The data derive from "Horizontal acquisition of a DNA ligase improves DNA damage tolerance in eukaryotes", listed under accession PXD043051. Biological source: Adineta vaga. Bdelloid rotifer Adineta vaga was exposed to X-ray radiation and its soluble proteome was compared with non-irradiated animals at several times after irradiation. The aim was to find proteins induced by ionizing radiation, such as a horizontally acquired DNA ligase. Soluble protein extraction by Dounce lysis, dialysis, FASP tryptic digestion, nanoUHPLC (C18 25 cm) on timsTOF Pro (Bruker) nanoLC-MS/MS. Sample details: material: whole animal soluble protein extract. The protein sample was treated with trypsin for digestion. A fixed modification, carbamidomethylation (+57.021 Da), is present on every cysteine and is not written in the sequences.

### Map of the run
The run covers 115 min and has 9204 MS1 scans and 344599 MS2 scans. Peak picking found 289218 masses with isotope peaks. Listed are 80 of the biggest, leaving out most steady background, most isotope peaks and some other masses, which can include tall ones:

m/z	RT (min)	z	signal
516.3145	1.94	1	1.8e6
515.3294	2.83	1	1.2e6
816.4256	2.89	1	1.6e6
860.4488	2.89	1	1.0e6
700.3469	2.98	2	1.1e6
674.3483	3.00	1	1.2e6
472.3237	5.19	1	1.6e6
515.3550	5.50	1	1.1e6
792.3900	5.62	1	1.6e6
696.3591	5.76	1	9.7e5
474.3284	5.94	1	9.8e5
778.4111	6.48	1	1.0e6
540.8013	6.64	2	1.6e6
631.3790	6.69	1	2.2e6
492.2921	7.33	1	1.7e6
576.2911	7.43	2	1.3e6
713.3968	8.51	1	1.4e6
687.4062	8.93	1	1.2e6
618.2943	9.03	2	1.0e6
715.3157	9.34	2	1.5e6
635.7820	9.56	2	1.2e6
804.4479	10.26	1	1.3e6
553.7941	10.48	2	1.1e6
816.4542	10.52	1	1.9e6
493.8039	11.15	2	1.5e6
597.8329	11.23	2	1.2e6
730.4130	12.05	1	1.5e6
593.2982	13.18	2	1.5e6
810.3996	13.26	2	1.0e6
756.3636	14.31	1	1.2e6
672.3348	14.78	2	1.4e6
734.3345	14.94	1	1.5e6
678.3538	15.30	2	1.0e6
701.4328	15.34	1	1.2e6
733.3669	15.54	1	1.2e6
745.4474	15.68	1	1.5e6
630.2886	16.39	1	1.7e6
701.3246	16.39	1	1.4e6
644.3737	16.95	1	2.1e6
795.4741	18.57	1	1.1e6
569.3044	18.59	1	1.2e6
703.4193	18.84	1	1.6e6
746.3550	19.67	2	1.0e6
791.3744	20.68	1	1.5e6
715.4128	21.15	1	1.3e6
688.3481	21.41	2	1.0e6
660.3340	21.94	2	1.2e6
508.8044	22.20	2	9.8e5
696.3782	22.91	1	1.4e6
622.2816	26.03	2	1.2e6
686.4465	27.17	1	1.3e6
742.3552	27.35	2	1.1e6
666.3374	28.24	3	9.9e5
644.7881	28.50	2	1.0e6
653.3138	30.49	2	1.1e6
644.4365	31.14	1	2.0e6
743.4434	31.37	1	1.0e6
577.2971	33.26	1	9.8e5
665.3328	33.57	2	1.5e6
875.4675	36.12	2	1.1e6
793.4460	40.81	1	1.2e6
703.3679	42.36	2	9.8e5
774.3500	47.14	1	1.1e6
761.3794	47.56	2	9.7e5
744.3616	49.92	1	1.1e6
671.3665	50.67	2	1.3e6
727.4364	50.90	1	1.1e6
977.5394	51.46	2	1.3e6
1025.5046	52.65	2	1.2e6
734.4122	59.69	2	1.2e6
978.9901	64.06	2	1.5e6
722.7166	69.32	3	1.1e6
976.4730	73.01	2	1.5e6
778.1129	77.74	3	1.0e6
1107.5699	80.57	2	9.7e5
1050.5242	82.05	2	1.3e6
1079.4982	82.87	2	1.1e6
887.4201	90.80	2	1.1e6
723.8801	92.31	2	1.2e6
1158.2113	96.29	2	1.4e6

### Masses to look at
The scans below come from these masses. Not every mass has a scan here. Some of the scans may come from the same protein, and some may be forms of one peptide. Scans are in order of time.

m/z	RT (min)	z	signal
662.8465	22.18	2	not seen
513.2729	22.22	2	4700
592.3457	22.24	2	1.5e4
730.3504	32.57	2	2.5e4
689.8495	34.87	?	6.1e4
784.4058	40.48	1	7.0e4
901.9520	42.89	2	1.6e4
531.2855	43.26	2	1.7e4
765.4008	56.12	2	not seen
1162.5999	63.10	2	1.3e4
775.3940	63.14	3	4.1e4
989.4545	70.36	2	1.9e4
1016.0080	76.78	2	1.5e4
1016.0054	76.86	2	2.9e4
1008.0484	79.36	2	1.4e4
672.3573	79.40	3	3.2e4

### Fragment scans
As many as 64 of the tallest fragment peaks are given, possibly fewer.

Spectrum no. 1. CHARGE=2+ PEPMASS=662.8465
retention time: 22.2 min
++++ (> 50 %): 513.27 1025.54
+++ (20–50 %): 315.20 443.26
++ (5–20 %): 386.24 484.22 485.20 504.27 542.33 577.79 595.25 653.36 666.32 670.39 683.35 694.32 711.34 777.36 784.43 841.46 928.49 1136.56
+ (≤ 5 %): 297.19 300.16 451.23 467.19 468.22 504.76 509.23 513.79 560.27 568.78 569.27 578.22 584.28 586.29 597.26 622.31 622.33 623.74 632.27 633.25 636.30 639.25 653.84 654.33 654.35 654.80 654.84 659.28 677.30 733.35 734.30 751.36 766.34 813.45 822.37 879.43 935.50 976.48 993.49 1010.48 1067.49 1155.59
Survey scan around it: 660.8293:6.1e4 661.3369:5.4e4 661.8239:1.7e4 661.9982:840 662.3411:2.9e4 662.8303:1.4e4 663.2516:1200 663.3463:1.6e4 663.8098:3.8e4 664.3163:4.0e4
Peptide call: GIEPSGNQVGAPAK 99%
From: Calponin-homology (CH) domain-containing protein (VCS650_LOCUS28019, A0A814ZGT8, Adineta steineri)
Assignments: 297.19 (y3-H2O), 300.16 (b3), 315.20 (y3), 386.24 (y4), 443.26 (y5), 504.27 (y11-H2O 2+), 504.76 (y11-NH3 2+), 513.27 (y11 2+), 542.33 (y6), 577.79 (y12 2+), 653.36 (y7-NH3), 653.84 (prec-H2O 2+), 654.33 (prec-NH3 2+), 670.39 (y7), 766.34 (b8-NH3), 784.43 (y8), 841.46 (y9), 928.49 (y10), 1010.48 (b11), 1025.54 (y11), 1136.56 (y12-H2O)

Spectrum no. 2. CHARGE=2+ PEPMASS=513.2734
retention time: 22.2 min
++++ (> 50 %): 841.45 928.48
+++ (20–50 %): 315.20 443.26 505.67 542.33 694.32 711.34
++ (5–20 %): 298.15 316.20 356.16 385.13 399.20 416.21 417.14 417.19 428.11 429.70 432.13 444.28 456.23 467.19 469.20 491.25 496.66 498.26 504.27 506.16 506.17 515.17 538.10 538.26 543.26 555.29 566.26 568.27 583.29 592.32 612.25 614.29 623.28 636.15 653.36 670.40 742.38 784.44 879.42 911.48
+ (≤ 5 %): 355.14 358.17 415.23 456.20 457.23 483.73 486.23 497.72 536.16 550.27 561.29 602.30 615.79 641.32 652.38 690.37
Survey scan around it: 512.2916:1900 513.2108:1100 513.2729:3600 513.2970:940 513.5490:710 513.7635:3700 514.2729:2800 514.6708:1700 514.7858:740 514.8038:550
Relative to scan 1, the neutral mass is about 299.15 Da lighter. Shared peaks include scan 1's y3, y5, y6, y7, y8, y9 and y10. Shifted by that mass: scan 1's b11 to 711.34 (b8 here).
Peptide call: PSGNQVGAPAK 99%
From: Calponin-homology (CH) domain-containing protein (VCS650_LOCUS28019, A0A814ZGT8, Adineta steineri)
Assignments: 315.20 (y3), 356.16 (b4), 399.20 (int GNQV), 443.26 (y5), 456.23 (y10-NH3 2+), 467.19 (b5-NH3), 504.27 (prec-H2O 2+), 542.33 (y6), 555.29 (a6), 566.26 (b6-NH3), 583.29 (b6), 623.28 (b7-NH3), 653.36 (y7-NH3), 670.40 (y7), 694.32 (b8-NH3), 711.34 (b8), 784.44 (y8), 841.45 (y9), 879.42 (b10), 911.48 (y10-NH3), 928.48 (y10)

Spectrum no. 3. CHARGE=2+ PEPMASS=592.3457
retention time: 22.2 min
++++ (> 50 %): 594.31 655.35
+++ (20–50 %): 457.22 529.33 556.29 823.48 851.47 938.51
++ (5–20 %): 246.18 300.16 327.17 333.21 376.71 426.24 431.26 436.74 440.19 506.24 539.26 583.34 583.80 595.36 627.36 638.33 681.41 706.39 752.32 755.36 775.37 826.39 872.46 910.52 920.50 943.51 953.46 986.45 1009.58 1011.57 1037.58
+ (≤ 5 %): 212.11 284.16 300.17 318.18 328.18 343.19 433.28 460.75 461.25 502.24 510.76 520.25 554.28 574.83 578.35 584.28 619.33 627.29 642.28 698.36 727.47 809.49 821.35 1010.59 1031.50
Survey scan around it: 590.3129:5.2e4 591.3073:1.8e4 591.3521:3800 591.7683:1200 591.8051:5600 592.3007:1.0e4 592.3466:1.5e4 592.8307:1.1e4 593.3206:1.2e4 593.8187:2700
Peptide call: GRQDVVPVSVK 99%
From: Calponin-homology (CH) domain-containing protein (VCS650_LOCUS28019, A0A814ZGT8, Adineta steineri)
Assignments: 246.18 (y2), 284.16 (int PVS), 328.18 (b6 2+), 333.21 (y3), 376.71 (b7 2+), 426.24 (b8 2+), 440.19 (b4-NH3), 457.22 (b4), 460.75 (b9-H2O 2+), 461.25 (b9-H2O 2+ 13C), 529.33 (y5), 539.26 (b5-NH3), 556.29 (b5), 583.34 (prec-H2O 2+), 627.36 (a6), 638.33 (b6-NH3), 655.35 (b6), 727.47 (y7), 823.48 (a8), 851.47 (b8), 910.52 (a9), 920.50 (b9-H2O), 938.51 (b9), 1009.58 (a10), 1037.58 (b10)

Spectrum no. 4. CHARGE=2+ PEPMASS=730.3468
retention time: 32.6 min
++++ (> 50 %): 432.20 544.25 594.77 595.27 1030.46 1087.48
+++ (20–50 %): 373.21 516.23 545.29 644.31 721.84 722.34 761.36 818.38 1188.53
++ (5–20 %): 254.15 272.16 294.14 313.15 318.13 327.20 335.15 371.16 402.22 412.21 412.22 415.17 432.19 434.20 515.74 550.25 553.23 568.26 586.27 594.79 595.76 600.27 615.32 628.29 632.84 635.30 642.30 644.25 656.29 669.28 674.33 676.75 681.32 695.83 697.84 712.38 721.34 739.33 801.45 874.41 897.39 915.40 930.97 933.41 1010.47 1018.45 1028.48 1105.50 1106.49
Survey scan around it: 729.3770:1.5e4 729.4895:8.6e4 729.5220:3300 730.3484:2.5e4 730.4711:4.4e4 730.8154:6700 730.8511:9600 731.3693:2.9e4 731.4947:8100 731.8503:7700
Peptide call: ATVTGPDGSEIPCR 99%
From: Calponin-homology (CH) domain-containing protein (VCS650_LOCUS28019, A0A814ZGT8, Adineta steineri)
Assignments: 254.15 (b3-H2O), 272.16 (b3), 318.13 (y2-NH3), 335.15 (y2), 371.16 (int TGPD), 373.21 (b4), 412.22 (b5-H2O), 415.17 (y3-NH3), 432.20 (y3), 515.74 (y9 2+), 544.25 (y10 2+), 545.29 (y4), 594.77 (y11 2+), 595.27 (y11 2+ 13C), 635.30 (y12-H2O 2+), 642.30 (b7), 644.31 (y12 2+), 674.33 (y5), 681.32 (b8-H2O), 721.34 (prec-H2O 2+), 721.84 (prec-NH3 2+), 722.34 (prec-NH3 2+ 13C), 761.36 (y6), 818.38 (y7), 897.39 (b10-H2O), 915.40 (b10), 933.41 (y8), 1010.47 (b11-H2O), 1028.48 (b11), 1030.46 (y9), 1087.48 (y10), 1188.53 (y11)

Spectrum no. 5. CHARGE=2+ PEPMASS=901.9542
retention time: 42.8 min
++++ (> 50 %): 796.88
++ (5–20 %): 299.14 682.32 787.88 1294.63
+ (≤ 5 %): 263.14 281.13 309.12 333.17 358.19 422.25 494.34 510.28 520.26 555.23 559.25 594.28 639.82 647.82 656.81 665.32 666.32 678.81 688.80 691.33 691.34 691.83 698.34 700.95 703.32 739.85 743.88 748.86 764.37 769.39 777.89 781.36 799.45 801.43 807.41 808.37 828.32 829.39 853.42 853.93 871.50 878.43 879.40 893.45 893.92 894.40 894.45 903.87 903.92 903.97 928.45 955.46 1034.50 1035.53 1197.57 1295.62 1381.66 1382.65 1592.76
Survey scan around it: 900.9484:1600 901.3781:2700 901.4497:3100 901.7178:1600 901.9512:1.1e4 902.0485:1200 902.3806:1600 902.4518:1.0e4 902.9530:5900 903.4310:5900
Peptide call: PIPNSPYGVNVASSSDAK 99%
From: Calponin-homology (CH) domain-containing protein (VCS650_LOCUS28019, A0A814ZGT8, Adineta steineri)
Assignments: 299.14 (int PNS), 333.17 (y3), 422.25 (b4), 559.25 (int PNSPY), 594.28 (y6), 647.82 (y13 2+), 665.32 (y7), 682.32 (y14-H2O 2+), 691.33 (y14 2+), 739.85 (y15-NH3 2+), 764.37 (y8), 769.39 (b7), 787.88 (y16-H2O 2+), 796.88 (y16 2+), 853.42 (y17 2+), 853.93 (y17 2+ 13C), 878.43 (y9), 893.45 (prec-NH3 2+), 1034.50 (y11), 1197.57 (y12), 1294.63 (y13), 1381.66 (y14), 1382.65 (y14 13C), 1592.76 (y16)

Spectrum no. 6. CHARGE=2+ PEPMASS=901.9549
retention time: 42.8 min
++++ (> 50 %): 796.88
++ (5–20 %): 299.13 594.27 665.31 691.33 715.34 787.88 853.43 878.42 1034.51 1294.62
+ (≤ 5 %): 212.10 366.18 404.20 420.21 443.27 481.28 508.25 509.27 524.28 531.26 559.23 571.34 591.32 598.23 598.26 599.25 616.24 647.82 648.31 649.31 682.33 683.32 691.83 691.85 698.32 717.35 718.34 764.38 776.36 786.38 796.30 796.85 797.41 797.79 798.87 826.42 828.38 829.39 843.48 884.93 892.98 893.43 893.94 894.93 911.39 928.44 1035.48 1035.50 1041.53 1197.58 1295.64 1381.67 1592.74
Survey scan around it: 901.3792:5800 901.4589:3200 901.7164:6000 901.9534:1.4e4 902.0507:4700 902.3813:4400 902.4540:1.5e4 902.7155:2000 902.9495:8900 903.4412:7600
Same precursor as scan 5 and at about the same time. Recurring here: scan 5's y12, y13, y13 2+, y14, y14 2+, y16, y16 2+ and y17 2+.
Peptide call: PIPNSPYGVNVASSSDAK 99%
From: Calponin-homology (CH) domain-containing protein (VCS650_LOCUS28019, A0A814ZGT8, Adineta steineri)
Assignments: 212.10 (int PN), 299.13 (int PNS), 420.21 (y4), 481.28 (a5), 509.27 (b5), 594.27 (y6), 647.82 (y13 2+), 665.31 (y7), 682.33 (y14-H2O 2+), 691.33 (y14 2+), 764.38 (y8), 787.88 (y16-H2O 2+), 796.88 (y16 2+), 826.42 (b8), 853.43 (y17 2+), 878.42 (y9), 893.43 (prec-NH3 2+), 893.94 (prec-NH3 2+ 13C), 1034.51 (y11), 1197.58 (y12), 1294.62 (y13), 1381.67 (y14), 1592.74 (y16)

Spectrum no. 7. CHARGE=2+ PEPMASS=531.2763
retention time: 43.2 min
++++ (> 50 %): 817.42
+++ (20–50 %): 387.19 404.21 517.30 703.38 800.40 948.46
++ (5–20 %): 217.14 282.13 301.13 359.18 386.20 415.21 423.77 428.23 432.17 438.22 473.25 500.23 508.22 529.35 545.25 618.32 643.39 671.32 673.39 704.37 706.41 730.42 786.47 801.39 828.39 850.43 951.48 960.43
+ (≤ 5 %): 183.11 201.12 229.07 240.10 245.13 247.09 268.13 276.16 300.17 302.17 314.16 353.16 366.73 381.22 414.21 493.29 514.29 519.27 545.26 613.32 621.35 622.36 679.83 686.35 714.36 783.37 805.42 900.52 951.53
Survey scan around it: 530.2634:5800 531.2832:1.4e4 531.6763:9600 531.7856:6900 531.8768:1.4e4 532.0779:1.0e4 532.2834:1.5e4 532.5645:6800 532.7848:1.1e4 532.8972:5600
Peptide call: LMNWIQEK 99%
From: Calponin-homology (CH) domain-containing protein (VCS650_LOCUS28019, A0A814ZGT8, Adineta steineri)
Assignments: 217.14 (a2), 245.13 (b2), 276.16 (y2), 300.17 (int WI), 301.13 (int NW), 359.18 (b3), 386.20 (y3-H2O), 387.19 (y3-NH3), 404.21 (y3), 414.21 (int NWI), 428.23 (int WIQ), 432.17 (int MNW), 517.30 (y4), 545.25 (b4), 686.35 (y5-NH3), 703.38 (y5), 800.40 (y6-NH3), 817.42 (y6), 948.46 (y7)

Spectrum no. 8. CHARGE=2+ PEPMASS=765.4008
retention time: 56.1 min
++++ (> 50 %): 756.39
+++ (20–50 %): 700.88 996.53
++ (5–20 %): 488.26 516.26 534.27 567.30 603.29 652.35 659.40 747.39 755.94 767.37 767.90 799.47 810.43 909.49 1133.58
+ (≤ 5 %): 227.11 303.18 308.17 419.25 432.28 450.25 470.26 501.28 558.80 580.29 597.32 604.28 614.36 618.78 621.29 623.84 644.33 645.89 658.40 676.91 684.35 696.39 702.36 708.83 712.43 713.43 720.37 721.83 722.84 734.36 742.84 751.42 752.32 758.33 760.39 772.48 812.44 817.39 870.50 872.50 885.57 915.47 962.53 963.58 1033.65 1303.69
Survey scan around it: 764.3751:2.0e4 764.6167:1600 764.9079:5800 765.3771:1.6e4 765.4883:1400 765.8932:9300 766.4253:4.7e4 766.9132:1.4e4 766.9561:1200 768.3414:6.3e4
Peptide call: EPGLHSVNVFFAGR 99%
From: Calponin-homology (CH) domain-containing protein (VCS650_LOCUS28019, A0A814ZGT8, Adineta steineri)
Assignments: 303.18 (y3), 308.17 (int GLH), 450.25 (y4), 516.26 (b5-H2O), 534.27 (b5), 567.30 (y10 2+), 580.29 (y5-NH3), 597.32 (y5), 603.29 (b6-H2O), 621.29 (b6), 623.84 (y11 2+), 652.35 (y12 2+), 696.39 (y6), 700.88 (y13 2+), 702.36 (b7-H2O), 720.37 (b7), 756.39 (prec-H2O 2+), 810.43 (y7), 817.39 (b8-NH3), 909.49 (y8), 915.47 (b9-H2O), 996.53 (y9), 1133.58 (y10), 1303.69 (y12)

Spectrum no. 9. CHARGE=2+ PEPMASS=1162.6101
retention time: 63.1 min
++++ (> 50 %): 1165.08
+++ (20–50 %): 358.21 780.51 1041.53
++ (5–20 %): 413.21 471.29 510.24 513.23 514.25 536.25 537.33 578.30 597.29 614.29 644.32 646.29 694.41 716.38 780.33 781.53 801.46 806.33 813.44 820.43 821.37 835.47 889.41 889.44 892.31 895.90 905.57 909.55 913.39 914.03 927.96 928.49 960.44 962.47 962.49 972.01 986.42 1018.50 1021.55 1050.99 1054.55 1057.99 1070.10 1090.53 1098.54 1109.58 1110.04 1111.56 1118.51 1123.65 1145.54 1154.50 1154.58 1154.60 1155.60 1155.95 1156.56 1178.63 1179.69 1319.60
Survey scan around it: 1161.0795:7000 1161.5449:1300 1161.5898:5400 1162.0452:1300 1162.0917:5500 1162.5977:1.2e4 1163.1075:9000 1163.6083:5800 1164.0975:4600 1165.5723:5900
Peptide call: FHVETFQAGQGNVEPIVINPK 90%
From: Calponin-homology (CH) domain-containing protein (VCS650_LOCUS28019, A0A814ZGT8, Adineta steineri)
Assignments: 358.21 (y3), 471.29 (y4), 614.29 (b5), 780.51 (y7), 889.41 (b7), 909.55 (y8), 960.44 (b8), 962.49 (y18-NH3 2+), 1145.54 (b10), 1179.69 (y11)

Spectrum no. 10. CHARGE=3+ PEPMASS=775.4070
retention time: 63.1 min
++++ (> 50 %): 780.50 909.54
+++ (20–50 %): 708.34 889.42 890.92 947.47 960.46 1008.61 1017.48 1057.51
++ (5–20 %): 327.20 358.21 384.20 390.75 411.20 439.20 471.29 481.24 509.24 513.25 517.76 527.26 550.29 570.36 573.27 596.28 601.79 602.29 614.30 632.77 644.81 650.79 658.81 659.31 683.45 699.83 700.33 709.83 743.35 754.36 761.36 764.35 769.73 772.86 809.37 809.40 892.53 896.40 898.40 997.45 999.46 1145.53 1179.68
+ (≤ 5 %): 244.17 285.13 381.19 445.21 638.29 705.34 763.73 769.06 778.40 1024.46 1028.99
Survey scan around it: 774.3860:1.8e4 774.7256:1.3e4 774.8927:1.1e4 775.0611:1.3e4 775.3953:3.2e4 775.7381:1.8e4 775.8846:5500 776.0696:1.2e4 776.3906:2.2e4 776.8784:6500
Same neutral mass as scan 9, at another charge and at about the same time. The peaks in common include that scan's b7, b8, b10, y3, y4, y7, y8 and y11.
Peptide call: FHVETFQAGQGNVEPIVINPK 99%
From: Calponin-homology (CH) domain-containing protein (VCS650_LOCUS28019, A0A814ZGT8, Adineta steineri)
Assignments: 244.17 (y2), 285.13 (b2), 327.20 (int VIN), 358.21 (y3), 381.19 (b6 2+), 384.20 (b3), 390.75 (y7 2+), 445.21 (b7 2+), 471.29 (y4), 509.24 (b9 2+), 513.25 (b4), 570.36 (y5), 573.27 (b10 2+), 596.28 (b5-H2O), 601.79 (b11 2+), 602.29 (b11 2+ 13C), 614.30 (b5), 658.81 (b12 2+), 659.31 (b12 2+ 13C), 683.45 (y6), 699.83 (b13-NH3 2+), 700.33 (b13-NH3 2+ 13C), 708.34 (b13 2+), 743.35 (b6-H2O), 761.36 (b6), 764.35 (b14-NH3 2+), 769.73 (prec-NH3 3+), 772.86 (b14 2+), 780.50 (y7), 889.42 (b7), 909.54 (y8), 960.46 (b8), 999.46 (b9-H2O), 1008.61 (y9), 1017.48 (b9), 1145.53 (b10), 1179.68 (y11)

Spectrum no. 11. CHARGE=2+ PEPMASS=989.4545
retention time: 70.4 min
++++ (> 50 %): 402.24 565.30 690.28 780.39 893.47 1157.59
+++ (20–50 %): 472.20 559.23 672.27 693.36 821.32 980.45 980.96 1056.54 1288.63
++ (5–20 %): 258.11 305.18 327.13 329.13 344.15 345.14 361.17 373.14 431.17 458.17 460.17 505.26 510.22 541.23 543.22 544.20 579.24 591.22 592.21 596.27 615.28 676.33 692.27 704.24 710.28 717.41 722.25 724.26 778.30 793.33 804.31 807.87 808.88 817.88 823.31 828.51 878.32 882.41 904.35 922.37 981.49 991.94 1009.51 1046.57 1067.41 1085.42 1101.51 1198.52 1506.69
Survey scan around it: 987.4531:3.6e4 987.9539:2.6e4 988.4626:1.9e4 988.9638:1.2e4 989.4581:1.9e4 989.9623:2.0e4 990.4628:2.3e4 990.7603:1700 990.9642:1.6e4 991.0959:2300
Peptide call: VDEQSMMTYLSQYPSAK 99%
From: Calponin-homology (CH) domain-containing protein (VCS650_LOCUS28019, A0A814ZGT8, Adineta steineri)
Assignments: 258.11 (int EQ), 305.18 (y3), 327.13 (int EQS-H2O), 344.15 (b3), 345.14 (int EQS), 373.14 (int DEQ), 402.24 (y4), 460.17 (int DEQS), 472.20 (b4), 541.23 (b5-H2O), 559.23 (b5), 565.30 (y5), 672.27 (b6-H2O), 676.33 (y6-NH3), 690.28 (b6), 693.36 (y6), 780.39 (y7), 808.88 (y14-H2O 2+), 817.88 (y14 2+), 821.32 (b7), 882.41 (y15 2+), 893.47 (y8), 904.35 (b8-H2O), 922.37 (b8), 980.45 (prec-H2O 2+), 980.96 (prec-H2O 2+ 13C), 1056.54 (y9), 1067.41 (b9-H2O), 1085.42 (b9), 1157.59 (y10), 1198.52 (b10), 1288.63 (y11), 1506.69 (y13)

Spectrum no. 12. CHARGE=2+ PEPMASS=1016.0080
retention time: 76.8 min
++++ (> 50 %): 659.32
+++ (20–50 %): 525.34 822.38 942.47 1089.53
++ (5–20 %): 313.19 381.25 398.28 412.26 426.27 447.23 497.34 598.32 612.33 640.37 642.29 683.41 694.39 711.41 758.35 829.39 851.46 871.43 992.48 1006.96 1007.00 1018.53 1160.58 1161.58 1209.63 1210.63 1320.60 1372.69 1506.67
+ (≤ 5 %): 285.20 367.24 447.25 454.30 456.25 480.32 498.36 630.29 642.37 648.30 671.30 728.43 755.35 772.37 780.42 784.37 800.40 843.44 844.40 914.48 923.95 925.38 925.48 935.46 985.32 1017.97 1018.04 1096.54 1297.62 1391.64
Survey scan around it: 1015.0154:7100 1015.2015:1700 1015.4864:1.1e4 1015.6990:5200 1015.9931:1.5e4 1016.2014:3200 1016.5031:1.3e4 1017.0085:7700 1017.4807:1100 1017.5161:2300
Peptide call: AIGALVDACAPGLYPDWNK 99%
From: Calponin-homology (CH) domain-containing protein (VCS650_LOCUS28019, A0A814ZGT8, Adineta steineri)
Assignments: 313.19 (b4), 398.28 (a5), 426.27 (b5), 447.23 (y3), 497.34 (a6), 525.34 (b6), 640.37 (b7), 642.29 (y5-NH3), 659.32 (y5), 683.41 (a8), 711.41 (b8), 822.38 (y6), 843.44 (a9), 871.43 (b9), 914.48 (a10), 923.95 (y17 2+), 935.46 (y7), 942.47 (b10), 992.48 (y8), 1007.00 (prec-H2O 2+), 1089.53 (y9), 1096.54 (b12), 1160.58 (y10), 1161.58 (y10 13C), 1209.63 (b13), 1210.63 (b13 13C), 1320.60 (y11), 1372.69 (b14), 1391.64 (y12), 1506.67 (y13)

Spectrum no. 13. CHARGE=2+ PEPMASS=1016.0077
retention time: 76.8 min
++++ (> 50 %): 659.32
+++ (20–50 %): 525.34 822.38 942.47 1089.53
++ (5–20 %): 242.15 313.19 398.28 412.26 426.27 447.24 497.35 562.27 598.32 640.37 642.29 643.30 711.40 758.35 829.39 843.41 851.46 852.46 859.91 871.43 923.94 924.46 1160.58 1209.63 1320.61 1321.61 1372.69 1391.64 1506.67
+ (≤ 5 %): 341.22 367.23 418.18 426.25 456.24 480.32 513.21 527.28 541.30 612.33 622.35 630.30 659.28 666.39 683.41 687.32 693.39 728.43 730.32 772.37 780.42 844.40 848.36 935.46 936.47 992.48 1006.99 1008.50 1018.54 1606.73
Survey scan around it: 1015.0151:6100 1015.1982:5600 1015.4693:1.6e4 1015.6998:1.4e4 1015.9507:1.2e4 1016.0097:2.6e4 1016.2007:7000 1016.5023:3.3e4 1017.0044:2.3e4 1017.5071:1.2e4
Same precursor as scan 12 and at about the same time. Recurring here: that scan's y7, y8, y9, y10, y11, y12, y13 and y17 2+.
Peptide call: AIGALVDACAPGLYPDWNK 99%
From: Calponin-homology (CH) domain-containing protein (VCS650_LOCUS28019, A0A814ZGT8, Adineta steineri)
Assignments: 242.15 (b3), 313.19 (b4), 341.22 (int GALV), 398.28 (a5), 426.27 (b5), 447.24 (y3), 497.35 (a6), 513.21 (int PDWN), 525.34 (b6), 562.27 (y4), 622.35 (b7-H2O), 640.37 (b7), 642.29 (y5-NH3), 643.30 (int PGLYPD), 659.32 (y5), 683.41 (a8), 687.32 (y12-H2O 2+), 693.39 (b8-H2O), 711.40 (b8), 822.38 (y6), 859.91 (y15 2+), 871.43 (b9), 923.94 (y17 2+), 924.46 (b10-H2O), 935.46 (y7), 942.47 (b10), 992.48 (y8), 1006.99 (prec-H2O 2+), 1089.53 (y9), 1160.58 (y10), 1209.63 (b13), 1320.61 (y11), 1321.61 (y11 13C), 1372.69 (b14), 1391.64 (y12), 1506.67 (y13)

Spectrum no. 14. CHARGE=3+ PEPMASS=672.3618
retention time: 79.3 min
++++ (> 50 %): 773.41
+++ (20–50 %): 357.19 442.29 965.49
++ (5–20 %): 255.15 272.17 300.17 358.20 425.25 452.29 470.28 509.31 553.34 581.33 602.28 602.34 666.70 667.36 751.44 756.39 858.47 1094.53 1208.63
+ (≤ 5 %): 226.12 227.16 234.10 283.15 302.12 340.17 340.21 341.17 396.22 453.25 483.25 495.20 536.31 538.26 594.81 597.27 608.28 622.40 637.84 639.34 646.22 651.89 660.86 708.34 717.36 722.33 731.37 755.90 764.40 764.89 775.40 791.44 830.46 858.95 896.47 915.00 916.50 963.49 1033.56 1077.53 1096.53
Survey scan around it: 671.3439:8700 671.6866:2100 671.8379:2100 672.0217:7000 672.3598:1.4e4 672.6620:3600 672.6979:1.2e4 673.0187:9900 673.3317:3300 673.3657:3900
Peptide call: WLGIPQLIQ[Deamidated]PHEMINPK 99%
From: Calponin-homology (CH) domain-containing protein (VCS650_LOCUS28019, A0A814ZGT8, Adineta steineri)
Assignments: 226.12 (int PQ), 272.17 (a2), 300.17 (b2), 357.19 (b3), 358.20 (y3), 396.22 (int GIPQ), 442.29 (a4), 452.29 (int IPQL), 470.28 (b4), 483.25 (y8 2+), 495.20 (int PHEM), 581.33 (int PQLIQ[Deamidated]), 602.34 (y5), 608.28 (int PHEMI), 660.86 (y11 2+), 666.70 (prec-NH3 3+), 722.33 (int PHEMIN), 731.37 (y6), 764.40 (b13-NH3 2+), 764.89 (y13-NH3 2+), 773.41 (y13 2+), 791.44 (b7-NH3), 858.47 (y15 2+), 915.00 (y16 2+), 965.49 (y8), 1033.56 (b9-NH3), 1094.53 (y9)

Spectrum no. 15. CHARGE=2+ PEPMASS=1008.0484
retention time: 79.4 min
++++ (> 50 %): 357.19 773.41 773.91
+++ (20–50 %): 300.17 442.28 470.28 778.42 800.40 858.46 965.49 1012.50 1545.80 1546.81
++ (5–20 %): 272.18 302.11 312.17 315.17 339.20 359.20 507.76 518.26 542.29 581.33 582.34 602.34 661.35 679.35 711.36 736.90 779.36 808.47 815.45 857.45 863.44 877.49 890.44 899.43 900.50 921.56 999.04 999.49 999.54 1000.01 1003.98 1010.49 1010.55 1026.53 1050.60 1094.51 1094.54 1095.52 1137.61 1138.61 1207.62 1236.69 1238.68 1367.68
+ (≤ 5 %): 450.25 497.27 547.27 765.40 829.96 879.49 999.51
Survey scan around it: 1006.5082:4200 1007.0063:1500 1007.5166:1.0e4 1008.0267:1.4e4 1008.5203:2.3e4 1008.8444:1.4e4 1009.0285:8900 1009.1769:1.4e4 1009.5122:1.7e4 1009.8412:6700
Same neutral mass as scan 14, at another charge and at about the same time. Recurring here: that scan's b2, b3, b4, y5, y8, y9, y13 2+ and y15 2+.
Peptide call: WLGIPQLIQ[Deamidated]PHEMINPK 85%
From: Calponin-homology (CH) domain-containing protein (VCS650_LOCUS28019, A0A814ZGT8, Adineta steineri)
Assignments: 272.18 (a2), 300.17 (b2), 339.20 (int IPQ), 357.19 (b3), 442.28 (a4), 470.28 (b4), 581.33 (int PQLIQ[Deamidated]), 602.34 (y5), 773.41 (y13 2+), 773.91 (y13 2+ 13C), 808.47 (b7), 829.96 (y14 2+), 858.46 (y15 2+), 921.56 (b8), 965.49 (y8), 999.04 (prec-H2O 2+), 999.54 (prec-NH3 2+), 1050.60 (b9), 1094.54 (y9), 1207.62 (y10), 1545.80 (y13), 1546.81 (y13 13C)

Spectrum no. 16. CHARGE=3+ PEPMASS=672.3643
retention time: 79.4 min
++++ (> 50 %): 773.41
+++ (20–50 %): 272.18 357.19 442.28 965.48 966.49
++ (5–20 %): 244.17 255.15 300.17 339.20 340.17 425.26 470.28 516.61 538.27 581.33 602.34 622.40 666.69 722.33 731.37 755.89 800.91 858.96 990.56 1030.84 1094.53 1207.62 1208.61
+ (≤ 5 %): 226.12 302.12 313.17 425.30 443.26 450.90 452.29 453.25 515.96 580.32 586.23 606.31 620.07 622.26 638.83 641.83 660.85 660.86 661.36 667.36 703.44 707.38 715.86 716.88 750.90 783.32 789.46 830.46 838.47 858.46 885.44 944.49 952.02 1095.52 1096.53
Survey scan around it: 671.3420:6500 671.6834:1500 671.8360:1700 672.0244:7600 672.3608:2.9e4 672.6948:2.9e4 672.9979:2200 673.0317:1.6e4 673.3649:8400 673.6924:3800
Same precursor as scan 14 and at about the same time. Shared peaks include that scan's b4, y5, y6, y8, y9, y11 2+, y13 2+ and y15 2+.
Peptide call: WLGIPQLIQ[Deamidated]PHEMINPK 99%
From: Calponin-homology (CH) domain-containing protein (VCS650_LOCUS28019, A0A814ZGT8, Adineta steineri)
Assignments: 244.17 (y2), 272.18 (a2), 300.17 (b2), 339.20 (int IPQ), 357.19 (b3), 442.28 (a4), 452.29 (int IPQL), 470.28 (b4), 581.33 (int PQLIQ[Deamidated]), 602.34 (y5), 660.86 (y11 2+), 661.36 (y11 2+ 13C), 666.69 (prec-NH3 3+), 707.38 (b12 2+), 722.33 (int PHEMIN), 731.37 (y6), 773.41 (y13 2+), 858.46 (y15 2+), 965.48 (y8), 966.49 (y8 13C), 1094.53 (y9), 1207.62 (y10), 1208.61 (y10 13C)

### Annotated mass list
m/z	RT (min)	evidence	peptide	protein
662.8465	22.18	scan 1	GIEPSGNQVGAPAK	Calponin-homology (CH) domain-containing protein (A0A814ZGT8)
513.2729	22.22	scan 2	PSGNQVGAPAK	Calponin-homology (CH) domain-containing protein (A0A814ZGT8)
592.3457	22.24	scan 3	GRQDVVPVSVK	Calponin-homology (CH) domain-containing protein (A0A814ZGT8)
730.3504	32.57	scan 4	ATVTGPDGSEIPCR	Calponin-homology (CH) domain-containing protein (A0A814ZGT8)
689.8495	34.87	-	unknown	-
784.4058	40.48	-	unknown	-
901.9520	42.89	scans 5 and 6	PIPNSPYGVNVASSSDAK	Calponin-homology (CH) domain-containing protein (A0A814ZGT8)
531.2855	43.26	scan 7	LMNWIQEK	Calponin-homology (CH) domain-containing protein (A0A814ZGT8)
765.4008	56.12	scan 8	EPGLHSVNVFFAGR	Calponin-homology (CH) domain-containing protein (A0A814ZGT8)
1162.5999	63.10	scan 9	FHVETFQAGQGNVEPIVINPK	Calponin-homology (CH) domain-containing protein (A0A814ZGT8)
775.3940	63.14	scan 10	FHVETFQAGQGNVEPIVINPK	Calponin-homology (CH) domain-containing protein (A0A814ZGT8)
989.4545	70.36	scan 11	VDEQSMMTYLSQYPSAK	Calponin-homology (CH) domain-containing protein (A0A814ZGT8)
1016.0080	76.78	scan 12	AIGALVDACAPGLYPDWNK	Calponin-homology (CH) domain-containing protein (A0A814ZGT8)
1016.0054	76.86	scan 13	AIGALVDACAPGLYPDWNK	Calponin-homology (CH) domain-containing protein (A0A814ZGT8)
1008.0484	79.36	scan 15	WLGIPQLIQ[Deamidated]PHEMINPK	Calponin-homology (CH) domain-containing protein (A0A814ZGT8)
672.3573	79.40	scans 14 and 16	WLGIPQLIQ[Deamidated]PHEMINPK	Calponin-homology (CH) domain-containing protein (A0A814ZGT8)

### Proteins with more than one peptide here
- Scans 1, 2, 3, 4, 5, 6, 7, 8, 9, 10, 11, 12, 13, 14, 15 and 16: 11 peptides of Calponin-homology (CH) domain-containing protein (VCS650_LOCUS28019, A0A814ZGT8, Adineta steineri). These scans cover residues 192-199, 218-236, 256-289, 311-345, 446-456, 471-502 and 538-551 of its 2613 residues.